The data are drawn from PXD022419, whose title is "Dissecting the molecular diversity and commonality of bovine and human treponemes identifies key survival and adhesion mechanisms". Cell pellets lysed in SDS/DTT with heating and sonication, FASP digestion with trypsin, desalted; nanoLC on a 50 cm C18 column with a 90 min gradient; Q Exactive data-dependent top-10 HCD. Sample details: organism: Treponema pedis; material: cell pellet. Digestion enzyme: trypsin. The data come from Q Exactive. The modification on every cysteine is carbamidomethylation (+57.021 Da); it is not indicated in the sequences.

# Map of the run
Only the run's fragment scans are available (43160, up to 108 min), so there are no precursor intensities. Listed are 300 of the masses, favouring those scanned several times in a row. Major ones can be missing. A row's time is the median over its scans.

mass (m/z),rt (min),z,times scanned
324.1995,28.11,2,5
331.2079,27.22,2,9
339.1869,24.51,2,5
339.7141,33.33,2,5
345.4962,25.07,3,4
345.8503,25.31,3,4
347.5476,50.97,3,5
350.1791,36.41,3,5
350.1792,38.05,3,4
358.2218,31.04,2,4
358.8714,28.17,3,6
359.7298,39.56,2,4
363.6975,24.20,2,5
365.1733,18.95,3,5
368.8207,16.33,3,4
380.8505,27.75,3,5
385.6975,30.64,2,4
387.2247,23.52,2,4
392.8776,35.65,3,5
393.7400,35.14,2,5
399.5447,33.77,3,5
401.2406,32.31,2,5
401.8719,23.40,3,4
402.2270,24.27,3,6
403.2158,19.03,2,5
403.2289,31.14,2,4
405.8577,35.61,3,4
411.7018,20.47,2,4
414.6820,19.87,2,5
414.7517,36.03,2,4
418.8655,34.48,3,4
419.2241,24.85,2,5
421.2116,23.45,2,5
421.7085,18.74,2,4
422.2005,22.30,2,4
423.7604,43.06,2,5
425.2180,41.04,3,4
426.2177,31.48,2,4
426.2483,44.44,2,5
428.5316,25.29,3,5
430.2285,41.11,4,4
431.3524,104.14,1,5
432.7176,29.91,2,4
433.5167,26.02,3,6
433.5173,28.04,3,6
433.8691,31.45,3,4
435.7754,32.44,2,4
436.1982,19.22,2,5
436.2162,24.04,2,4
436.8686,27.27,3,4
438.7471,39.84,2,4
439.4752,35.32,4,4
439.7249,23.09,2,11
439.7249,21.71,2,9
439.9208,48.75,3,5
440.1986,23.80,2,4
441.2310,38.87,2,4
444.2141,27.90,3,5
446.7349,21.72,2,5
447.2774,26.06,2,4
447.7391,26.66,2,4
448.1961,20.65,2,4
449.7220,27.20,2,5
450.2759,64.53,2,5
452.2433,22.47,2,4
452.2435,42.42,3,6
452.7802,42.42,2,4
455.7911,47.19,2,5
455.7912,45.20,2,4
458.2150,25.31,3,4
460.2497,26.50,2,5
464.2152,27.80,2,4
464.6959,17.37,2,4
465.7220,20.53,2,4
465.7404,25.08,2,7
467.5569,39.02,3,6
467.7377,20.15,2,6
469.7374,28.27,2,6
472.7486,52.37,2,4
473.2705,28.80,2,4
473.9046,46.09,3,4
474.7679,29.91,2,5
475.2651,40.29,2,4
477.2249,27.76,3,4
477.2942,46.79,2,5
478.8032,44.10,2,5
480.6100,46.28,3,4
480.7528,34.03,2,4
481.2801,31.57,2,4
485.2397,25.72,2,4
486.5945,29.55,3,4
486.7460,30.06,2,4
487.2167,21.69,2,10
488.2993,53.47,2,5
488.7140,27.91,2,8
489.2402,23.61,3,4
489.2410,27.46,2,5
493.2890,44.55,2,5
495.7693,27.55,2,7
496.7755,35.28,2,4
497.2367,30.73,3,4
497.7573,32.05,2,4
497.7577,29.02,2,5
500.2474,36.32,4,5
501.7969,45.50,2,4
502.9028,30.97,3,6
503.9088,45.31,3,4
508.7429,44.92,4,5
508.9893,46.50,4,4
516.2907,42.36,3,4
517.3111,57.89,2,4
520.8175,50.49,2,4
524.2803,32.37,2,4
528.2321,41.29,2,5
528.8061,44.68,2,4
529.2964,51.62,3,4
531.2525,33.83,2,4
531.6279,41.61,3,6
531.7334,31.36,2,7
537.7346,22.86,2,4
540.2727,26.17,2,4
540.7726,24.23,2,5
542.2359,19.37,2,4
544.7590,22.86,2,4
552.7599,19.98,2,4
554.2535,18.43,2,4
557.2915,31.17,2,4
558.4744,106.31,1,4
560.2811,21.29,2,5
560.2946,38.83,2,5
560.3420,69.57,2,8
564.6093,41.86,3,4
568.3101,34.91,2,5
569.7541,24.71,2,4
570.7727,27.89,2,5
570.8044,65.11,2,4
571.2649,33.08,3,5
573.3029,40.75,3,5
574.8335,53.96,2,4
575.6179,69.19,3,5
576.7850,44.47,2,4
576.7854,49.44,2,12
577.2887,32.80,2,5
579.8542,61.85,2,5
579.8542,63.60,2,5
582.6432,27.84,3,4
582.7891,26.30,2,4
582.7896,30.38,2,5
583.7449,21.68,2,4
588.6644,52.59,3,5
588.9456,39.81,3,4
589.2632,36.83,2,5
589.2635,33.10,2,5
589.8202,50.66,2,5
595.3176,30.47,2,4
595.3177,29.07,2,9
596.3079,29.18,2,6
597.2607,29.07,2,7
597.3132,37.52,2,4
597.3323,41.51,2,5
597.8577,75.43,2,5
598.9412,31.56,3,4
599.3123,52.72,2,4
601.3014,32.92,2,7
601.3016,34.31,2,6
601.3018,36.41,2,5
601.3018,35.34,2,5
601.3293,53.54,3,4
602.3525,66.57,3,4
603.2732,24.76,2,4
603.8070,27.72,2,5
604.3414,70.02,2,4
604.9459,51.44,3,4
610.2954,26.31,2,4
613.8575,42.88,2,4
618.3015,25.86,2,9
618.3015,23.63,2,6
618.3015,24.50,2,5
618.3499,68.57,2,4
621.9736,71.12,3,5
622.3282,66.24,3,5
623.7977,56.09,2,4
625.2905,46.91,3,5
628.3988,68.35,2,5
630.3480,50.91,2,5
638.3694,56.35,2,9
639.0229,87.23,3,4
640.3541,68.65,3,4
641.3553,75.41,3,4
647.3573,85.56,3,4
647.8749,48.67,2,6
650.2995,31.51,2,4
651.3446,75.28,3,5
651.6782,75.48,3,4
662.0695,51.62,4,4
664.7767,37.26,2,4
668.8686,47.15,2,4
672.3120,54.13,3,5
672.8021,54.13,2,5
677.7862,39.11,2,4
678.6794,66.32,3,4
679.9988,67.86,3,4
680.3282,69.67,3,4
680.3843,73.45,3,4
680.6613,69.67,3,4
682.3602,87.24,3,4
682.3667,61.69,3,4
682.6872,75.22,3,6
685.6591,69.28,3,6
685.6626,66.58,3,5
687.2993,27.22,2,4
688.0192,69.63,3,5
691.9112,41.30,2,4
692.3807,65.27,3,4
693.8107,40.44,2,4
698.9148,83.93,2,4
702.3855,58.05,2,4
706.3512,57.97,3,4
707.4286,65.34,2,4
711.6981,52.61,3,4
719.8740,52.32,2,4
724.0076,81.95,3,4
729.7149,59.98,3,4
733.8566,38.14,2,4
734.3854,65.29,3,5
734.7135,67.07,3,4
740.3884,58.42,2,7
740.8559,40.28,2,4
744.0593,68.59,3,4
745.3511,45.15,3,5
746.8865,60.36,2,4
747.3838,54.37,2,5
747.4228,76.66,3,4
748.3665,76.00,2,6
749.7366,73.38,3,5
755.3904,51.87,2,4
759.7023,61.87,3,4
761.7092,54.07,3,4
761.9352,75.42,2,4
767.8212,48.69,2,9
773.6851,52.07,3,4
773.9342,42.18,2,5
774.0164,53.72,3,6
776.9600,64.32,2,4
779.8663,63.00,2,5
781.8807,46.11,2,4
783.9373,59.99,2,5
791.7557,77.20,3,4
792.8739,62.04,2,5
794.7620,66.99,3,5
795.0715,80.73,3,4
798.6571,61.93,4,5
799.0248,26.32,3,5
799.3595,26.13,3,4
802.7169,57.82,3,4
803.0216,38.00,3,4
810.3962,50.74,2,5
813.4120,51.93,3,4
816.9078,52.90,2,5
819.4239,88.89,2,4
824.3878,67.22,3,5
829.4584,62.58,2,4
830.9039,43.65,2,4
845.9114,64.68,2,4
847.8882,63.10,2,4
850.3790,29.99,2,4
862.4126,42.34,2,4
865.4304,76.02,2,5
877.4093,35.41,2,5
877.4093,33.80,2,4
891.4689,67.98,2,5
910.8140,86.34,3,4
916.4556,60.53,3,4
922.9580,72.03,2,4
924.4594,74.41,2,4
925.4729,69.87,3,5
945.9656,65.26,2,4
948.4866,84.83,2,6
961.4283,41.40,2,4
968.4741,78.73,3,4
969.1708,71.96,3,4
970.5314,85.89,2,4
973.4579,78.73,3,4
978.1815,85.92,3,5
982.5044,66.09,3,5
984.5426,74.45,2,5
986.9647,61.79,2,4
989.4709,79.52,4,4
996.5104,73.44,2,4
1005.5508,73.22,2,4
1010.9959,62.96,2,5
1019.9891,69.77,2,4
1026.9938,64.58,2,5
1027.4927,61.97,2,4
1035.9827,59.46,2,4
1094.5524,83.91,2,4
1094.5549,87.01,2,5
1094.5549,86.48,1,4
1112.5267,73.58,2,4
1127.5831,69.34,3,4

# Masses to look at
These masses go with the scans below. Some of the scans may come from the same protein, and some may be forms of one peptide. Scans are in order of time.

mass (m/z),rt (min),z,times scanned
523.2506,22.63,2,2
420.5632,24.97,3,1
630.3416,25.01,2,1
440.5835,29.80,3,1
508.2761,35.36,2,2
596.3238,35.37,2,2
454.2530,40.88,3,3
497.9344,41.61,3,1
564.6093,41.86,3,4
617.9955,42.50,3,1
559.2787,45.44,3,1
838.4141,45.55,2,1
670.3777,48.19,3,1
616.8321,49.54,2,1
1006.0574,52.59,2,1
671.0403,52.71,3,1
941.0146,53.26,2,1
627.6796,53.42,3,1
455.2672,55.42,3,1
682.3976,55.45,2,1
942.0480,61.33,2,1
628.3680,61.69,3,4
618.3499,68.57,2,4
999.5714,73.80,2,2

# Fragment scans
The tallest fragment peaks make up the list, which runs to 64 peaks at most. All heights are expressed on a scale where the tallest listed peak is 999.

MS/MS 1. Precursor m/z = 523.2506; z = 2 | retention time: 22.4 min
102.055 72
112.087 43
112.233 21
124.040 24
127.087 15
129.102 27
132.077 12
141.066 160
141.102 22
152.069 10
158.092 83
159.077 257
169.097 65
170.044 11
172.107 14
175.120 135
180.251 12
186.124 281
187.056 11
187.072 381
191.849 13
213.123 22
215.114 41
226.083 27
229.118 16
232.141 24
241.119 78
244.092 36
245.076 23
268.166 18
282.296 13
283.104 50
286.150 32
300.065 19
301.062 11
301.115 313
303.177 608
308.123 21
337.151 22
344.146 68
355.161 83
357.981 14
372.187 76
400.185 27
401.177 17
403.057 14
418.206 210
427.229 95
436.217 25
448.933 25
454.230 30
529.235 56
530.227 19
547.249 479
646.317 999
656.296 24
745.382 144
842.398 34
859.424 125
Possible peptides:
1. GENVVEDAGR, firm, 99%
Interpreted peaks:
E immonium	102.055
R-NH3 immonium	112.087
y1-NH3	158.092
a2	159.077
y1	175.120
b2	187.072
y2-NH3	215.114
int(EN-H2O)	226.083
int(VE)	229.118
y2	232.141
int(EN)	244.092
int(ED)	245.076
b3-H2O	283.104
y3-NH3	286.150
b3	301.115
y3	303.177
int(VED)	344.146
a4	372.187
b4	400.185
y4-NH3	401.177
y4	418.206
y5-H2O	529.235
y5	547.249
y6	646.317
y7	745.382
y8-NH3	842.398
y8	859.424

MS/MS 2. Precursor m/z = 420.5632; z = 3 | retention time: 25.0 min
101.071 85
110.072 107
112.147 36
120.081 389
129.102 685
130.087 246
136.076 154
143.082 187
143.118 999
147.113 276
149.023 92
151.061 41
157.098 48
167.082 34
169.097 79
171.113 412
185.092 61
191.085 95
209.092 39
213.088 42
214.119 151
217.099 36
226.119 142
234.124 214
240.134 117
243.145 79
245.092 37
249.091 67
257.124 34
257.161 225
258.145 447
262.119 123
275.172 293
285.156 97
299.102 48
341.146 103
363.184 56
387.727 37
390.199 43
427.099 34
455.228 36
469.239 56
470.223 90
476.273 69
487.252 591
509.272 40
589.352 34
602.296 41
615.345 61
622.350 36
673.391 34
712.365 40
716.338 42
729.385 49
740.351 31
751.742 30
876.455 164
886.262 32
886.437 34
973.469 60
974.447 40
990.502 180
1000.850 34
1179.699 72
Possible peptides:
1. VAVNFNKPDQK, firm, 99%
Interpreted peaks:
Q immonium	101.071
F immonium	120.081
y1-H2O	129.102
y1-NH3	130.087
a2	143.118
y1	147.113
b2	171.113
int(PD-CO)	185.092
int(PD)	213.088
int(VN)	214.119
int(NF-CO)	234.124
int(NK)	243.145
y2-H2O	257.161
y2-NH3	258.145
int(NF)	262.119
y2	275.172
int(AVN)	285.156
int(PDQ)	341.146
y3	390.199
int(NKPD)	455.228
y4-H2O	469.239
y4-NH3	470.223
y4	487.252
y5	615.345
y6-NH3	712.365
y6	729.385
y7	876.455
y8-NH3	973.469
y8	990.502

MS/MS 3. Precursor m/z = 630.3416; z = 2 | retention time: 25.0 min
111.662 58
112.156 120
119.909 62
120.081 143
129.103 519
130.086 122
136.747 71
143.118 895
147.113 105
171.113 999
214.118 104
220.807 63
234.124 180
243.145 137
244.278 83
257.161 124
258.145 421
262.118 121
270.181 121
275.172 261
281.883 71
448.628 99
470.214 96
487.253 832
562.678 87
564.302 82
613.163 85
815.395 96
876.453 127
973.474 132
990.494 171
The same neutral mass as scan 2, at another charge and at about the same time. Recurring here: scan 2's b2, y1, y2, y4, y7 and y8.
Possible peptides:
1. VAVNFNKPDQK, firm, 99%
Interpreted peaks:
F immonium	120.081
y1-H2O	129.103
y1-NH3	130.086
a2	143.118
y1	147.113
b2	171.113
int(VN)	214.118
int(NF-CO)	234.124
int(NK)	243.145
y2-H2O	257.161
y2-NH3	258.145
int(NF)	262.118
b3	270.181
y2	275.172
y4	487.253
y7	876.453
y8-NH3	973.474
y8	990.494

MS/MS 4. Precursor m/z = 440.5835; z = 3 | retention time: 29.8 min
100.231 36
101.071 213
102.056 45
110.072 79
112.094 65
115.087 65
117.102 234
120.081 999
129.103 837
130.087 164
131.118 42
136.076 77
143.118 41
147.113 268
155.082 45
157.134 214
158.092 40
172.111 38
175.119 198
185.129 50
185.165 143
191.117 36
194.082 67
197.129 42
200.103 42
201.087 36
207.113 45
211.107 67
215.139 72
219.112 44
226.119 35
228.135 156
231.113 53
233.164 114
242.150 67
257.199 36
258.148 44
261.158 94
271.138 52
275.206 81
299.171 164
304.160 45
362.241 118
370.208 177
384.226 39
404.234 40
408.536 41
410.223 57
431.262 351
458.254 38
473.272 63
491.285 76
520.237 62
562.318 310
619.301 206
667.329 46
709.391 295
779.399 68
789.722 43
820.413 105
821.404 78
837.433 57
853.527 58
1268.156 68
Possible peptides:
1. VQAAIQFAESKK, firm, 99%
Interpreted peaks:
Q immonium	101.071
E immonium	102.056
F immonium	120.081
y1-H2O	129.103
y1-NH3	130.087
y1	147.113
int(AI-CO)	157.134
int(AI)	185.129
int(FA-CO)	191.117
int(QA)	200.103
int(AE)	201.087
b2-NH3	211.107
int(FA)	219.112
b2	228.135
int(IQ)	242.150
y2-H2O	257.199
int(QAA)	271.138
y2	275.206
b3	299.171
y3	362.241
b4	370.208
int(QAAI)	384.226
y7-H2O²⁺	410.223
y4-H2O	473.272
y4	491.285
y5	562.318
y6	709.391
y7-NH3	820.413
y7	837.433

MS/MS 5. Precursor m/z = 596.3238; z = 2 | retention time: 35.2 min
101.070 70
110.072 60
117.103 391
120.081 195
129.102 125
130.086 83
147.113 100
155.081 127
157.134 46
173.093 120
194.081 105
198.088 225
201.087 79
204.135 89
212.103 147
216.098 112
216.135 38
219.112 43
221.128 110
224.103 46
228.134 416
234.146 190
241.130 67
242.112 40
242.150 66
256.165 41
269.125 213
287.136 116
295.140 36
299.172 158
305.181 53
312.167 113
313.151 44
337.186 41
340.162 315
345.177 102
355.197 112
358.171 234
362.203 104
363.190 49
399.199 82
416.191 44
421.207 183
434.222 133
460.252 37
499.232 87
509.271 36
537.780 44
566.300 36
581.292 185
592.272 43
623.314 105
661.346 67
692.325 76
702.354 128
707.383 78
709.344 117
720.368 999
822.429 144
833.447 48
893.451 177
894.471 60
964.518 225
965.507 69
Relative to scan 4, this peptide measures about 128.10 Da lighter. The peaks in common include that scan's b2, b3 and y1. Shifted by that mass: scan 4's y3 to 234.146 (y2 here), y4 to 363.190 (y3 here), y5 to 434.222 (y4 here), y6 to 581.292 (y5 here), y7 to 709.344 (y6 here).
Possible peptides:
1. VQAAIQFAESK, firm, 99%
Interpreted peaks:
Q immonium	101.070
F immonium	120.081
y1-H2O	129.102
y1-NH3	130.086
y1	147.113
y2-H2O	216.135
b2	228.134
y2	234.146
int(AAI)	256.165
b3	299.172
y3-H2O	345.177
y3	363.190
y4	434.222
int(AIQF)	460.252
y10-H2O²⁺	537.780
y5	581.292
y6-NH3	692.325
y6	709.344
y7	822.429
y9	964.518

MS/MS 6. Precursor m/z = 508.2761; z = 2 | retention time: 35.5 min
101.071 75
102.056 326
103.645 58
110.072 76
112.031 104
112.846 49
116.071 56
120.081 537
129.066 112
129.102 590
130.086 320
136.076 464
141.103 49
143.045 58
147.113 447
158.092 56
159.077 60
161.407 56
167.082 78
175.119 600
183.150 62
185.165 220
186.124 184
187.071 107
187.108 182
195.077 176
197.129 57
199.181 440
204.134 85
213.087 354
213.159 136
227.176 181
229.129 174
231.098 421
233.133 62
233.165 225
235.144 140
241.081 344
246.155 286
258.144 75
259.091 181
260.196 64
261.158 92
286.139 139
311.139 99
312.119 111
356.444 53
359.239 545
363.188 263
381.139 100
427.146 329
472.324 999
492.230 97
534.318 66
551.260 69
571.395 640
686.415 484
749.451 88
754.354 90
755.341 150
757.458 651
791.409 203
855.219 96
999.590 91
Possible peptides:
1. EEADVLIAR, firm, 99%
Interpreted peaks:
a1	102.056
y1-NH3	158.092
int(AD-CO)	159.077
y1	175.119
int(VL-CO)	185.165
int(AD)	187.071
int(LI-CO)	199.181
int(VL)	213.159
int(LI)	227.176
y2-NH3	229.129
a2	231.098
b2-H2O	241.081
y2	246.155
b2	259.091
int(ADV)	286.139
b3-H2O	312.119
y3	359.239
b4-H2O	427.146
y4	472.324
y5	571.395
y6	686.415
y7	757.458

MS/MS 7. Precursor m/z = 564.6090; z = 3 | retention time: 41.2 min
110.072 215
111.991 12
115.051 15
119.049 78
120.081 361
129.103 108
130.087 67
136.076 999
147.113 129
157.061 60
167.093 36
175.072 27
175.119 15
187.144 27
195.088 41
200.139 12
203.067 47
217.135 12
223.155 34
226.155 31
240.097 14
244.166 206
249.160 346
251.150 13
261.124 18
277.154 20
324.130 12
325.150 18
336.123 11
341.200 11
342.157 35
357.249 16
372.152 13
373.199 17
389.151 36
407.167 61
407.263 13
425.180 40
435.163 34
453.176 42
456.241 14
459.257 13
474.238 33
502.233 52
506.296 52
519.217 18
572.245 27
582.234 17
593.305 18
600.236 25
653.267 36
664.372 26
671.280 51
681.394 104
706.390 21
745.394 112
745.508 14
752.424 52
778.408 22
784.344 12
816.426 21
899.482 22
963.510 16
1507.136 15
Possible peptides:
1. YIEEGHFAPGSM(ox)LPK, firm, 99%
Interpreted peaks:
H immonium	110.072
F immonium	120.081
y1-H2O	129.103
y1-NH3	130.087
Y immonium	136.076
y1	147.113
int(GH-CO)	167.093
int(GH)	195.088
y2-H2O	226.155
y2	244.166
a2	249.160
int(M(ox)L)	261.124
b2	277.154
int(EGH)	324.130
y7-CH4SO²⁺	341.200
int(GHF)	342.157
y3	357.249
y7²⁺	373.199
int(PGSM(ox))	389.151
int(EEGH)	453.176
int(PGSM(ox)L)	502.233
y7-CH4SO	681.394
y7	745.394
y8	816.426
y9	963.510

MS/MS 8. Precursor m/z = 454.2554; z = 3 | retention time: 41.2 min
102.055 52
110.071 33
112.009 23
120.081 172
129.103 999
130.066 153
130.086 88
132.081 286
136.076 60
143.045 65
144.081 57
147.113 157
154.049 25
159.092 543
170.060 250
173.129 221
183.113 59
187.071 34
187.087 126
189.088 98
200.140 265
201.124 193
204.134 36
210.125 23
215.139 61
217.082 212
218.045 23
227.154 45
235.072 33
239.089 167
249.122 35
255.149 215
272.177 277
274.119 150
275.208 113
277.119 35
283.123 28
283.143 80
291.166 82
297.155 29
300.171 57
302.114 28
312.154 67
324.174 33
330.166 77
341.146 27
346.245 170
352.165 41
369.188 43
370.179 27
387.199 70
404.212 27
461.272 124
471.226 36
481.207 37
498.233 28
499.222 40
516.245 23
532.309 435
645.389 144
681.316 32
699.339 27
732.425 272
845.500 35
Possible peptides:
1. WLSEISIADAKK, firm, 99%
Interpreted peaks:
E immonium	102.055
y1-H2O	129.103
y1-NH3	130.086
y1	147.113
W immonium	159.092
a2	272.177
y2	275.208
b2	300.171
int(LSE-H2O)	312.154
int(LSE)	330.166
y3	346.245
b3-H2O	369.188
b3	387.199
y4	461.272
b4-H2O	498.233
b4	516.245
y5	532.309
y6	645.389
y7	732.425

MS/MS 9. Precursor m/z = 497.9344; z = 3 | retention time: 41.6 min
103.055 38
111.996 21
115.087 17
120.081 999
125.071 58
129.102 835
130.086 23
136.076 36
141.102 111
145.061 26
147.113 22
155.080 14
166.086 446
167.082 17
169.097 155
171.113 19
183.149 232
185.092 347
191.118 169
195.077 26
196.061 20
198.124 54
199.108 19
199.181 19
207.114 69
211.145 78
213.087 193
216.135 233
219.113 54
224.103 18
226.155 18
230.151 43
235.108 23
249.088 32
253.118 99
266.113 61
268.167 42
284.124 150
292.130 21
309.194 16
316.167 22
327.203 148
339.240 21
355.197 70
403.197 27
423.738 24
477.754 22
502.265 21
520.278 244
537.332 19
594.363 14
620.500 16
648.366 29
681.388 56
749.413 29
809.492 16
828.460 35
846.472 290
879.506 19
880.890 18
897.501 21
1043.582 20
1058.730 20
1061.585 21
Possible peptides:
1. DPAFSKPTKPIGSF, firm, 99%
Interpreted peaks:
F immonium	120.081
int(PA-CO)	141.102
int(GS)	145.061
y1	166.086
int(PA)	169.097
int(IG)	171.113
int(PI-CO)	183.149
a2	185.092
int(AF-CO)	191.118
b2-H2O	195.077
int(SK-H2O)	198.124
int(PT)	199.108
int(PI)	211.145
b2	213.087
int(SK)	216.135
int(AF)	219.113
int(KP)	226.155
int(TK)	230.151
y2-H2O	235.108
y2	253.118
b3-H2O	266.113
int(PIG)	268.167
b3	284.124
y3-H2O	292.130
int(KPT-H2O)	309.194
int(PAF)	316.167
int(KPT)	327.203
int(KPI)	339.240
int(PIGS)	355.197
int(PAFS)	403.197
y8²⁺	423.738
b9-H2O²⁺	477.754
y5-H2O	502.265
y5	520.278
int(PTKPIG)	594.363
y6	648.366
y7	749.413
y8-H2O	828.460
y8	846.472
y10-H2O	1043.582

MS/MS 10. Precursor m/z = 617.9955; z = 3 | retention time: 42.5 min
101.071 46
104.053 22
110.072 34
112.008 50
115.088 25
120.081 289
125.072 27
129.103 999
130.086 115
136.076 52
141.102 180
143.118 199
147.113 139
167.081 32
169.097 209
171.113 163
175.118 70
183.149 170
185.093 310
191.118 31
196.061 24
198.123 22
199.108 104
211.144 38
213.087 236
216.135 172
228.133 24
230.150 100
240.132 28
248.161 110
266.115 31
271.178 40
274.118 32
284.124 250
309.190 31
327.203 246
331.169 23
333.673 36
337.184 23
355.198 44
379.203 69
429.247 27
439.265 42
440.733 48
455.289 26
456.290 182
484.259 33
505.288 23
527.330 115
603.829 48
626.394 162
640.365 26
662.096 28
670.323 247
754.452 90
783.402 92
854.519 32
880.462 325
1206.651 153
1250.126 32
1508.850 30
Compared with scan 9, this peptide measures about 360.18 Da heavier. Shared peaks include scan 9's b2 and b3. Moved by the same mass, divided by the ion's charge: scan 9's y5 to 880.462 (y8 here), y8 to 1206.651 (y11 here), y8²⁺ to 603.829 (y11²⁺ here).
Possible peptides:
1. DPAFSKPTKPIGSFMTK, firm, 99%
Interpreted peaks:
M immonium	104.053
F immonium	120.081
y1-H2O	129.103
y1-NH3	130.086
y1	147.113
a2	185.093
b2	213.087
y2-H2O	230.150
y2	248.161
b3-H2O	266.115
b3	284.124
int(KPT-H2O)	309.190
int(KPT)	327.203
int(PIGS)	355.198
y3	379.203
y8²⁺	440.733
y11²⁺	603.829
y6	670.323
y7	783.402
y8	880.462
y11	1206.651

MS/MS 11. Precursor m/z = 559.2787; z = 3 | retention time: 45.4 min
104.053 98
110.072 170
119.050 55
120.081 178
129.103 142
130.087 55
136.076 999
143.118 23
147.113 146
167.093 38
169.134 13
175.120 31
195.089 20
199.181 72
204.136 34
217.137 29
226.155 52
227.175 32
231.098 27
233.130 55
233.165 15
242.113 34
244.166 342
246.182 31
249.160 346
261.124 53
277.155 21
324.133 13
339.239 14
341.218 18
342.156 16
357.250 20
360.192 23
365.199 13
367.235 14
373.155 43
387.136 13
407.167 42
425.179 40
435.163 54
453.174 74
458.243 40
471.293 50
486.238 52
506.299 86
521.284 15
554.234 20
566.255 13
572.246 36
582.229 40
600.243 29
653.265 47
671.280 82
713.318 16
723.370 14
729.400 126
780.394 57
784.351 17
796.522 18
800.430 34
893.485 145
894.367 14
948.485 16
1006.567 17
Against scan 7, the neutral mass is about 15.99 Da lighter. Shared peaks include scan 7's b2, y1, y2 and y3. Shifted by that mass, divided by the ion's charge: that scan's y7 to 729.400, y7²⁺ to 365.199, y8 to 800.430.
Possible peptides:
1. YIEEGHFAPGSMLPK, good, 90%
Interpreted peaks:
M immonium	104.053
H immonium	110.072
F immonium	120.081
y1-H2O	129.103
y1-NH3	130.087
Y immonium	136.076
y1	147.113
int(GH-CO)	167.093
int(GH)	195.089
y2-H2O	226.155
int(PGS)	242.113
y2	244.166
a2	249.160
b2	277.155
int(EGH)	324.133
y3-H2O	339.239
int(GHF)	342.156
y3	357.250
y7²⁺	365.199
int(PGSM)	373.155
int(EEGH)	453.174
int(PGSML)	486.238
y7	729.400
y8	800.430

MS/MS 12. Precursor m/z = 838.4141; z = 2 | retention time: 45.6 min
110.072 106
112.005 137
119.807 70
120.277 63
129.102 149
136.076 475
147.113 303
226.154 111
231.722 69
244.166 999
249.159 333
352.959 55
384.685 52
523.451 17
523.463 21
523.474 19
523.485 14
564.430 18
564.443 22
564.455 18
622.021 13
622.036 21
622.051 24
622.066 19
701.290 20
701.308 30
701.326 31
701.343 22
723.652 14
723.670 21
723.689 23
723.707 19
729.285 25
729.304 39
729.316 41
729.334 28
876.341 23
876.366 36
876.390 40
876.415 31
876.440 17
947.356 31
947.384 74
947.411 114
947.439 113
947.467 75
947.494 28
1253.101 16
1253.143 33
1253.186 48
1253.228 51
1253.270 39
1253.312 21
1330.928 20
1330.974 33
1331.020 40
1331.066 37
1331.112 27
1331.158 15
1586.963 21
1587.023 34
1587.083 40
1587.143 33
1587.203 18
Possible peptides:
1. YIEEGHFAPGSMLPK, good, 90%
Interpreted peaks:
H immonium	110.072
y1-H2O	129.102
Y immonium	136.076
y1	147.113
y2-H2O	226.154
y2	244.166
a2	249.159
a6	701.326
b6	729.316
b7	876.390
b8	947.439
y9	947.494

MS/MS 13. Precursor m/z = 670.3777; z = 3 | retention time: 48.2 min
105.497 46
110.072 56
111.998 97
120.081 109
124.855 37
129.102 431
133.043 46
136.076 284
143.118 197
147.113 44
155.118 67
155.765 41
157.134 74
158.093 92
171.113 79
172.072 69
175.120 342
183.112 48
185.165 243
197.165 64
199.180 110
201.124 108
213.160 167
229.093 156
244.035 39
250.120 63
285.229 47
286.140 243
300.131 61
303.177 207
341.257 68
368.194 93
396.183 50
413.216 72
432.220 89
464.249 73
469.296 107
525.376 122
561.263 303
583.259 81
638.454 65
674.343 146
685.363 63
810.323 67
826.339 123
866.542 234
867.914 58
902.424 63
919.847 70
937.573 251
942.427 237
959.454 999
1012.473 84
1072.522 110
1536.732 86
Possible peptides:
1. KIVIALGGNALGNNLEEQR, firm, 99%
Interpreted peaks:
int(LG-CO)	143.118
y1-NH3	158.093
int(LG)	171.113
int(GN)	172.072
y1	175.120
int(IV-CO)	185.165
int(IV)	213.160
int(NN)	229.093
int(GGNA)	300.131
y2	303.177
b3	341.257
y3	432.220
b10²⁺	469.296
b5	525.376
y4	561.263
b6	638.454
y5	674.343
b9	866.542
y7	902.424
b10	937.573
y8-NH3	942.427
y8	959.454
y9	1072.522

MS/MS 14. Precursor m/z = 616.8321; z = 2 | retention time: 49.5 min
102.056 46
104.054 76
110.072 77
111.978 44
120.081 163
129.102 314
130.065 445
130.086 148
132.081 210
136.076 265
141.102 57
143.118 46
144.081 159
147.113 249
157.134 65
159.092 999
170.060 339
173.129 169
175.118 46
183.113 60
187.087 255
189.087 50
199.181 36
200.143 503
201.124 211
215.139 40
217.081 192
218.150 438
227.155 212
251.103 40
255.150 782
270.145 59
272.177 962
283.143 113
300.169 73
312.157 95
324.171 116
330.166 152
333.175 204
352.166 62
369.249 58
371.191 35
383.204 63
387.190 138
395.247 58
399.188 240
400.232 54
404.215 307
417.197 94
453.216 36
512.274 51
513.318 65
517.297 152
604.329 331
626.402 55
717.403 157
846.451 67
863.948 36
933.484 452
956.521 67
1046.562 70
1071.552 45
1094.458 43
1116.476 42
Relative to scan 8, this peptide measures about 128.09 Da lighter. The peaks in common include that scan's b2 and y1. Moved by the same mass: scan 8's y3 to 218.150 (y2 here), y4 to 333.175 (y3 here), y5 to 404.215 (y4 here), y6 to 517.297 (y5 here), y7 to 604.329 (y6 here).
Possible peptides:
1. WLSEISIADAK, firm, 99%
Interpreted peaks:
E immonium	102.056
y1-H2O	129.102
y1-NH3	130.086
y1	147.113
W immonium	159.092
int(SE-CO)	189.087
y2-NH3	201.124
int(SE)	217.081
y2	218.150
a2	272.177
b2	300.169
int(LSE)	330.166
y3	333.175
int(IADA)	371.191
y4-NH3	387.190
y4	404.215
int(SEIS)	417.197
y5	517.297
y6	604.329
y7	717.403
y8	846.451
y9	933.484
y10	1046.562

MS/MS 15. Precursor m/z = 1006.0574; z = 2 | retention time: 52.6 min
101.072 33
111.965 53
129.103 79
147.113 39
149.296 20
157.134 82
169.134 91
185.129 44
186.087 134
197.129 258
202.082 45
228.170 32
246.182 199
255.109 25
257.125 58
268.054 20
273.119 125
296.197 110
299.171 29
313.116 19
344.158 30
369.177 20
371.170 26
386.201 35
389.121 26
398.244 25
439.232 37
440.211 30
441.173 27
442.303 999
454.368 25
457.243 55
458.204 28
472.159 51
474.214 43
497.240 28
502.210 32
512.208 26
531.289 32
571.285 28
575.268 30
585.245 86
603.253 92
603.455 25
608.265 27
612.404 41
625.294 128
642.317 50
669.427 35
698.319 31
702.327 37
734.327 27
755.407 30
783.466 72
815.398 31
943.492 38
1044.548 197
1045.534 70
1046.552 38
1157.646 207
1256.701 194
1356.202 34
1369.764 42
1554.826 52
Possible peptides:
1. ALSNAGQIVITCGGGGIPVVK, firm, 99%
Interpreted peaks:
Q immonium	101.072
y1-H2O	129.103
y1	147.113
a2	157.134
int(PV-CO)	169.134
b2	185.129
int(NA)	186.087
int(PV)	197.129
int(SN)	202.082
y2-H2O	228.170
y2	246.182
int(SNA-H2O)	255.109
int(AGQ)	257.125
int(SNA)	273.119
int(PVV)	296.197
int(GQI)	299.171
b4-NH3	369.177
int(NAGQ)	371.170
b4	386.201
b5-H2O	439.232
b5-NH3	440.211
y4	442.303
b5	457.243
b6-NH3	497.240
y6	612.404
b7-NH3	625.294
b7	642.317
y7	669.427
b8	755.407
y9	783.466
y10	943.492
y11	1044.548
y12	1157.646
y13	1256.701
y14	1369.764

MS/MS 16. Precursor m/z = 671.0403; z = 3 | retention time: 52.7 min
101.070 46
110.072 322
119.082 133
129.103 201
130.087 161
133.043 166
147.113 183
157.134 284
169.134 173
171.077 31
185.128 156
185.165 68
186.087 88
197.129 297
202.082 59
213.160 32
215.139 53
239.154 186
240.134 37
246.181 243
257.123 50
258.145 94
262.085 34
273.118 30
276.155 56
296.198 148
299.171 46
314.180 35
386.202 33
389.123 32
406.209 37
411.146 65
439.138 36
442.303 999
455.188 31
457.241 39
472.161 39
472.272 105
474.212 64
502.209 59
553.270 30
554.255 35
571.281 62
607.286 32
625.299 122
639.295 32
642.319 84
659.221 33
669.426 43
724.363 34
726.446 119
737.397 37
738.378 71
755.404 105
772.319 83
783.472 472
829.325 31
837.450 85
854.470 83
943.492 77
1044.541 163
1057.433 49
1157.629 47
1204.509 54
Same neutral mass as scan 15, in a different charge state and at about the same time. Shared peaks include scan 15's y1, y2, y4, y7, y9, y10, y11 and y12.
Possible peptides:
1. ALSNAGQIVITCGGGGIPVVK, firm, 99%
Interpreted peaks:
Q immonium	101.070
y1-H2O	129.103
y1-NH3	130.087
C(cam) immonium	133.043
y1	147.113
a2	157.134
int(PV-CO)	169.134
b2	185.128
int(IV-CO)	185.165
int(NA)	186.087
int(PV)	197.129
int(SN)	202.082
int(IV)	213.160
int(IT)	215.139
y2	246.181
int(AGQ)	257.123
int(TC)	262.085
int(SNA)	273.118
int(PVV)	296.198
int(GQI)	299.171
b4	386.202
y4	442.303
b5	457.241
b7-NH3	625.299
b7	642.319
y7	669.426
y8	726.446
b8-H2O	737.397
b8-NH3	738.378
b8	755.404
y9	783.472
b9-NH3	837.450
b9	854.470
y10	943.492
y11	1044.541
y12	1157.629

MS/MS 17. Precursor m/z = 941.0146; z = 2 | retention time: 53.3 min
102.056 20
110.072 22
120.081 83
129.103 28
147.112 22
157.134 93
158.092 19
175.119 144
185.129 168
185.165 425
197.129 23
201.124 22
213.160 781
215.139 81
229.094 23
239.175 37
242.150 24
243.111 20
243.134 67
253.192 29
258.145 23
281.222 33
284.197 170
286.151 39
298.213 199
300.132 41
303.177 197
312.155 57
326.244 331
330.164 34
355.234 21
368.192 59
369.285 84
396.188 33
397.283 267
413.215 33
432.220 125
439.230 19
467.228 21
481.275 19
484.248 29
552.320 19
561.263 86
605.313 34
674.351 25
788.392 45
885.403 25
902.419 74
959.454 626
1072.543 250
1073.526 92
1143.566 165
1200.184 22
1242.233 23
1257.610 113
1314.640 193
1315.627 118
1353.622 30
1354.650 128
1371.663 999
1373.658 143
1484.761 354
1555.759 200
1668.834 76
Relative to scan 13, this peptide measures about 128.10 Da lighter. The peaks in common include scan 13's y1, y2, y3, y4, y5, y7, y8 and y9. Shifted by that mass: scan 13's b3 to 213.160 (b2 here), b5 to 397.283 (b4 here).
Possible peptides:
1. IVIALGGNALGNNLEEQR, firm, 99%
Interpreted peaks:
E immonium	102.056
int(IA-CO)	157.134
y1-NH3	158.092
y1	175.119
int(IA)	185.129
a2	185.165
b2	213.160
int(LE-CO)	215.139
int(NN)	229.094
int(ALG)	242.150
int(GNA)	243.111
int(LE)	243.134
int(VIA)	284.197
y2-NH3	286.151
int(IAL)	298.213
int(GGNA)	300.132
y2	303.177
b3	326.244
int(IALG)	355.234
a4	369.285
b4	397.283
y3	432.220
y4	561.263
y5	674.351
y6	788.392
y7-NH3	885.403
y7	902.419
y8	959.454
y9	1072.543
y10	1143.566
y11	1257.610
y12	1314.640
y13-NH3	1354.650
y13	1371.663
y14	1484.761

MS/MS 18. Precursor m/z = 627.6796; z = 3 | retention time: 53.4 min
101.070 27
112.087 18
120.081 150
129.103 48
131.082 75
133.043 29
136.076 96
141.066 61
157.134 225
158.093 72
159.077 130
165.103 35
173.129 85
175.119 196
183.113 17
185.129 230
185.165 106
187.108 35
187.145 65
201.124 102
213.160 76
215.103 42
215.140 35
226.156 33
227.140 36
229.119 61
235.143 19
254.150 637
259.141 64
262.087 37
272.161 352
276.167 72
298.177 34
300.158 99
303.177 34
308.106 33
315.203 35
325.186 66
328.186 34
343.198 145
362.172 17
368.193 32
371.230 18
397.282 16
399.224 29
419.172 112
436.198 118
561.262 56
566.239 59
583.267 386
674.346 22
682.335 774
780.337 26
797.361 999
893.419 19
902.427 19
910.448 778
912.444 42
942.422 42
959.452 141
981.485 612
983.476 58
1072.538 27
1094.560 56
The same neutral mass as scan 17, at another charge and at about the same time. Shared peaks include that scan's b4, y1, y2, y4, y5, y7, y8 and y9.
Possible peptides:
1. IVIALGGNALGNNLEEQR, good, 90%
Interpreted peaks:
Q immonium	101.070
R-NH3 immonium	112.087
y1-NH3	158.093
y1	175.119
a2	185.165
b2	213.160
y2	303.177
b4	397.282
y4	561.262
y5	674.346
y7	902.427
y8-NH3	942.422
y8	959.452
y9	1072.538
Further peaks fit a co-eluting peptide: ASLALDVFCTR (2+, m/z 626.82): b2 159.077, b3 272.161, y2 276.167, b4 343.198, y3 436.198, y4 583.267, y5 682.335, y6 797.361, y7 910.448, y8 981.485, y9 1094.560

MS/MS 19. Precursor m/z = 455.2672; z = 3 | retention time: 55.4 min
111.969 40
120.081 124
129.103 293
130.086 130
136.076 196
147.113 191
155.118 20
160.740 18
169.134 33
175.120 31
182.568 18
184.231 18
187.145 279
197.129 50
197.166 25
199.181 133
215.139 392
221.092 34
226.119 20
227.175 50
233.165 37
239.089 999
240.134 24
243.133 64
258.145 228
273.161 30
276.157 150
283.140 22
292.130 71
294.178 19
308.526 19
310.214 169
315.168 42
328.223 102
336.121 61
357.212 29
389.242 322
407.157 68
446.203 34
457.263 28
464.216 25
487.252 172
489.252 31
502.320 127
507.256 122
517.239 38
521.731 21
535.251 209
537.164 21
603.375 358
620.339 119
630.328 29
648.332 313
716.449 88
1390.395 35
Possible peptides:
1. KDGYALITLLEK, firm, 99%
Interpreted peaks:
y1-H2O	129.103
y1-NH3	130.086
Y immonium	136.076
y1	147.113
b2-H2O	226.119
y2-H2O	258.145
a3	273.161
y2	276.157
b3-H2O	283.140
int(GYA)	292.130
int(LIT-H2O)	310.214
int(LIT)	328.223
int(DGY)	336.121
y3	389.242
int(DGYA)	407.157
b4-H2O	446.203
b4	464.216
y4	502.320
a5	507.256
b5-H2O	517.239
b5	535.251
y5	603.375
a6	620.339
b6-H2O	630.328
b6	648.332
y6	716.449

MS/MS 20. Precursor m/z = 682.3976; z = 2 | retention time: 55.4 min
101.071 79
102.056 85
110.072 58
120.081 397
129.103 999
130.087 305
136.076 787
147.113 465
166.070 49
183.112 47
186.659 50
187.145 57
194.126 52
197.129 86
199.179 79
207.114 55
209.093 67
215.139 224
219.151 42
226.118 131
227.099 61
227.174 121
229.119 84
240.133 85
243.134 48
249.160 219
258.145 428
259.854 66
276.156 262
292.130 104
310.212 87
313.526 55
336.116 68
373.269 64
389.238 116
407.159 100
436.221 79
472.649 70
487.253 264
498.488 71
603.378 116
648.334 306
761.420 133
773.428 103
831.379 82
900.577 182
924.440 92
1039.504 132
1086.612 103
Same neutral mass as scan 19, in a different charge state and at about the same time. Recurring here: that scan's b6, y1, y2, y3 and y5.
Possible peptides:
1. KDGYALITLLEK, firm, 99%
Interpreted peaks:
E immonium	102.056
y1-H2O	129.103
y1-NH3	130.087
Y immonium	136.076
y1	147.113
int(IT-CO)	187.145
int(IT-H2O)	197.129
int(LI-CO)	199.179
int(IT)	215.139
b2-H2O	226.118
int(LI)	227.174
int(LE)	243.134
y2-H2O	258.145
y2	276.156
int(GYA)	292.130
y3	389.238
int(DGYA)	407.159
y5	603.378
b6	648.334
b7	761.420
y8	900.577

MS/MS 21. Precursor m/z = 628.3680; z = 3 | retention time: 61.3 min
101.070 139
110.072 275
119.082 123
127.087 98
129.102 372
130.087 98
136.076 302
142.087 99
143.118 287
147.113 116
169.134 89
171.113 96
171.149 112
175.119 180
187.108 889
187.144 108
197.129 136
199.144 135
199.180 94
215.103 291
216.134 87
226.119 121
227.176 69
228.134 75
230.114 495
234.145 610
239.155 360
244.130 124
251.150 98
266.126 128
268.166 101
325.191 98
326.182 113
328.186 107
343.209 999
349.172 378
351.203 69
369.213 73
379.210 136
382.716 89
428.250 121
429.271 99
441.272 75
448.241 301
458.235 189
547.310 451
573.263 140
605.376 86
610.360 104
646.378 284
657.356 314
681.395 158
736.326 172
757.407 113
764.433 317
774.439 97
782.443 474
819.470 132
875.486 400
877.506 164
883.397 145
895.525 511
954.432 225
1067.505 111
Possible peptides:
1. GIDKPVATLITQVVVDSK, firm, 99%
Interpreted peaks:
Q immonium	101.070
y1-H2O	129.102
y1-NH3	130.087
a2	143.118
y1	147.113
b2	171.113
y2-H2O	216.134
y2	234.145
int(PVA)	268.166
y3	349.172
int(PVAT)	369.213
y7-NH3²⁺	379.210
b8-H2O²⁺	382.716
int(TQVV)	428.250
int(TLIT)	429.271
y4	448.241
y5	547.310
b6	610.360
y6	646.378
b7	681.395
y7-NH3	757.407
b8-H2O	764.433
y7	774.439
b8	782.443
y8	875.486
b9	895.525
Further peaks fit a co-eluting peptide: DVLLIHQIAFYDDPAR (3+, m/z 629.33): y1 175.119, b2 215.103, b3 328.186, y3 343.209, b4 441.272, y4 458.235, y5 573.263, y6 736.326, b7 819.470, y7 883.397, y8 954.432

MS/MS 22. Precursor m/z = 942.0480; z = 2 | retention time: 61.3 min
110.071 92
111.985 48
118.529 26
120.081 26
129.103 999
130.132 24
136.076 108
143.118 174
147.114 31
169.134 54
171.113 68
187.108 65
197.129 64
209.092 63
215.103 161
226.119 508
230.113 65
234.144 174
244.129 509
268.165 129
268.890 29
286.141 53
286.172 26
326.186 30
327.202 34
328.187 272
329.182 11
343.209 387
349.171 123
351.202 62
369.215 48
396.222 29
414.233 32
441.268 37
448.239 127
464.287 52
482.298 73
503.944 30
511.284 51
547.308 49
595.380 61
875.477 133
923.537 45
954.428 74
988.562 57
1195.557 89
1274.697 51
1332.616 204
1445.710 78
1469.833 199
The same neutral mass as scan 21, at another charge and at about the same time. Shared peaks include scan 21's b2, y1, y2, y3, y4, y5 and y8.
Possible peptides:
1. GIDKPVATLITQVVVDSK, firm, 99%
Interpreted peaks:
y1-H2O	129.103
a2	143.118
y1	147.114
b2	171.113
y2	234.144
int(PVA)	268.165
b3	286.141
int(QVV)	327.202
int(TQV)	329.182
y3	349.171
int(PVAT)	369.215
b4-H2O	396.222
b4	414.233
y4	448.239
int(PVATL)	482.298
b5	511.284
y5	547.308
int(PVATLI)	595.380
y8	875.477
y9	988.562
y14	1469.833

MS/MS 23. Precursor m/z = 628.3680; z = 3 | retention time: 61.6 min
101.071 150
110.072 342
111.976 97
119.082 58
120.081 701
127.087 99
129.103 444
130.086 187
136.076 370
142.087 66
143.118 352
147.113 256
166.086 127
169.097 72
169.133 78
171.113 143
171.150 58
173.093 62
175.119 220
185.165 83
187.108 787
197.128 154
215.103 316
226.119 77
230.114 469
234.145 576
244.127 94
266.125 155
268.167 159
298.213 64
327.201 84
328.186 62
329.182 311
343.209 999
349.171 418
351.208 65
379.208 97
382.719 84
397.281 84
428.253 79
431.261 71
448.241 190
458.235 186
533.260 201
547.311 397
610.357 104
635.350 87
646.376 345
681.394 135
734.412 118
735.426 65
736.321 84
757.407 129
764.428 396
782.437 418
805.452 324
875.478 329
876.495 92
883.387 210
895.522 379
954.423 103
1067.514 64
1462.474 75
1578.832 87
The same precursor as scan 21 and at about the same time. Shared peaks include that scan's b9, y1, y2, y3, y4, y5, y6 and y8.
Possible peptides:
1. GIDKPVATLITQVVVDSK, firm, 99%
Interpreted peaks:
Q immonium	101.071
y1-H2O	129.103
y1-NH3	130.086
a2	143.118
y1	147.113
y3-H2O²⁺	166.086
b2	171.113
y2	234.145
int(PVA)	268.167
int(VVV)	298.213
int(QVV)	327.201
int(TQV)	329.182
y3	349.171
y7-NH3²⁺	379.208
b8-H2O²⁺	382.719
int(TQVV)	428.253
y4	448.241
y5	547.311
b6	610.357
y6	646.376
b7	681.394
y14²⁺	735.426
y7-NH3	757.407
b8-H2O	764.428
b8	782.437
y8	875.478
b9	895.522
Further peaks fit a co-eluting peptide: DVLLIHQIAFYDDPAR (3+, m/z 629.33): y1 175.119, b2 215.103, b3 328.186, y3 343.209, y4 458.235, y9 1067.514

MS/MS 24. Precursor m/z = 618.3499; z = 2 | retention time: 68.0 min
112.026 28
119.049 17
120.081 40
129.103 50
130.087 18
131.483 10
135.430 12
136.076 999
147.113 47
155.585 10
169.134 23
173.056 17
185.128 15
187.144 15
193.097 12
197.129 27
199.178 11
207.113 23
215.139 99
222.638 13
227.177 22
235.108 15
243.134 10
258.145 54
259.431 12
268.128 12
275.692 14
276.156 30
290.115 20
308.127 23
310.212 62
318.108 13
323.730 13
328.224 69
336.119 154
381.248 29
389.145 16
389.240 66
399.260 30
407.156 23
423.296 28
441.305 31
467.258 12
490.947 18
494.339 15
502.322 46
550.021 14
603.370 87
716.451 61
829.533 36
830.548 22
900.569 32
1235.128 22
Against scan 19, the neutral mass is about 128.09 Da lighter. Recurring here: that scan's y1, y2, y3, y4, y5 and y6. Shifted by that mass: scan 19's b4 to 336.119 (b3 here), b5 to 407.156 (b4 here).
Possible peptides:
1. DGYALITLLEK, firm, 99%
Interpreted peaks:
y1-H2O	129.103
y1-NH3	130.087
Y immonium	136.076
y1	147.113
b2	173.056
int(AL)	185.128
int(IT-CO)	187.144
int(IT-H2O)	197.129
int(YA-CO)	207.113
int(IT)	215.139
int(LI)	227.177
int(YA)	235.108
int(LE)	243.134
y2-H2O	258.145
y2	276.156
a3	308.127
int(LIT-H2O)	310.212
b3-H2O	318.108
int(LIT)	328.224
b3	336.119
b4-H2O	389.145
y3	389.240
int(ALIT)	399.260
b4	407.156
int(LITL)	441.305
y4	502.322
y5	603.370
y6	716.451
y7	829.533
y8	900.569

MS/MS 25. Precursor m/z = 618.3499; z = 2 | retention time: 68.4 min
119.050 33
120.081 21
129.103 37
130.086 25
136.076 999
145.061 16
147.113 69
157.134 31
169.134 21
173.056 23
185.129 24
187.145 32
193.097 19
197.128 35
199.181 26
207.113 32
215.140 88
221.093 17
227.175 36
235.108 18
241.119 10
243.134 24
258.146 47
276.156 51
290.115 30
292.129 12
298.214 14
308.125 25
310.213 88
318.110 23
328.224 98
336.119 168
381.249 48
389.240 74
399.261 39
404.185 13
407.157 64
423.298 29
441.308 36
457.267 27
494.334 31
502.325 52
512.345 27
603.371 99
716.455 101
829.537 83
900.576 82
The same precursor as scan 24 and at about the same time. Shared peaks include that scan's y1, y2, y3, y4, y5, y6, y7 and y8.
Possible peptides:
1. DGYALITLLEK, firm, 99%
Interpreted peaks:
y1-H2O	129.103
y1-NH3	130.086
Y immonium	136.076
a2	145.061
y1	147.113
int(AL-CO)	157.134
b2	173.056
int(AL)	185.129
int(IT-CO)	187.145
int(GY-CO)	193.097
int(IT-H2O)	197.128
int(LI-CO)	199.181
int(YA-CO)	207.113
int(IT)	215.140
int(GY)	221.093
int(LI)	227.175
int(YA)	235.108
int(LE)	243.134
y2-H2O	258.146
y2	276.156
int(GYA)	292.129
int(ALI)	298.214
a3	308.125
int(LIT-H2O)	310.213
b3-H2O	318.110
int(LIT)	328.224
b3	336.119
y3	389.240
int(ALIT)	399.261
b4	407.157
int(LITL)	441.308
int(TLLE)	457.267
y4	502.325
y5	603.371
y6	716.455
y7	829.537
y8	900.576

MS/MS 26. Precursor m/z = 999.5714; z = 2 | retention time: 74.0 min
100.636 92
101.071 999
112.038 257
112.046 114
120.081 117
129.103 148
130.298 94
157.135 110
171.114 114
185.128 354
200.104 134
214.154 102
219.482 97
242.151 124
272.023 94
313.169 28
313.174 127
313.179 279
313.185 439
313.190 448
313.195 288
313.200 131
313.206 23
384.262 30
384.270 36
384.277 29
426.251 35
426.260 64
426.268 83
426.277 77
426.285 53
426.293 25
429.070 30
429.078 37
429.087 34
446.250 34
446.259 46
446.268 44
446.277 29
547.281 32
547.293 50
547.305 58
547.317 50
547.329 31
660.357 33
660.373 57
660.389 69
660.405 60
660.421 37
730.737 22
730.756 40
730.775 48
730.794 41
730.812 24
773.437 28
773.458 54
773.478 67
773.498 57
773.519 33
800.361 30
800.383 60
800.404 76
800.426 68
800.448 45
Possible peptides:
1. LAQLLNADCLIILTAVEK, good, 90%
Interpreted peaks:
Q immonium	101.071
y1-H2O	129.103
a2	157.135
b2	185.128
b3	313.185
b4	426.268
y4	446.259
y5	547.305
y6	660.389
y7	773.478

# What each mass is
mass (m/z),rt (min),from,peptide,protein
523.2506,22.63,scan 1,GENVVEDAGR,arcC
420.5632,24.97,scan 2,VAVNFNKPDQK,arcC
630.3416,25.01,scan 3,VAVNFNKPDQK,arcC
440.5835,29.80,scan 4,VQAAIQFAESKK,arcC
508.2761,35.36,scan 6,EEADVLIAR,arcC
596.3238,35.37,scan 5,VQAAIQFAESK,arcC
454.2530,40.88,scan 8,WLSEISIADAKK,arcC
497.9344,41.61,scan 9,DPAFSKPTKPIGSF,arcC
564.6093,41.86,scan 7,YIEEGHFAPGSM(ox)LPK,arcC
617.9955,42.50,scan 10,DPAFSKPTKPIGSFMTK,arcC
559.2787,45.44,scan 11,YIEEGHFAPGSMLPK,arcC
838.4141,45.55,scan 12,YIEEGHFAPGSMLPK,arcC
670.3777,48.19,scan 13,KIVIALGGNALGNNLEEQR,arcC
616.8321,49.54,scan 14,WLSEISIADAK,arcC
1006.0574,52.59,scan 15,ALSNAGQIVITCGGGGIPVVK,arcC
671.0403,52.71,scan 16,ALSNAGQIVITCGGGGIPVVK,arcC
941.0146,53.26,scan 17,IVIALGGNALGNNLEEQR,arcC
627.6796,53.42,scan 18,IVIALGGNALGNNLEEQR,arcC
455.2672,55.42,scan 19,KDGYALITLLEK,arcC
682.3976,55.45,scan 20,KDGYALITLLEK,arcC
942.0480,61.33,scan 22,GIDKPVATLITQVVVDSK,arcC
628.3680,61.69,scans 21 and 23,GIDKPVATLITQVVVDSK,arcC
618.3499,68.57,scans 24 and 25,DGYALITLLEK,arcC
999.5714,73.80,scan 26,LAQLLNADCLIILTAVEK,arcC

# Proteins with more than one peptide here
- Scans 1, 2, 3, 4, 5, 6, 7, 8, 9, 10, 11, 12, 13, 14, 15, 16, 17, 18, 19, 20, 21, 22, 23, 24, 25 and 26: 17 peptides of Carbamate kinase (arcC, S6A0G4, Treponema pedis). These scans cover residues 4-22, 101-154, 176-196 and 217-295 of its 310 residues.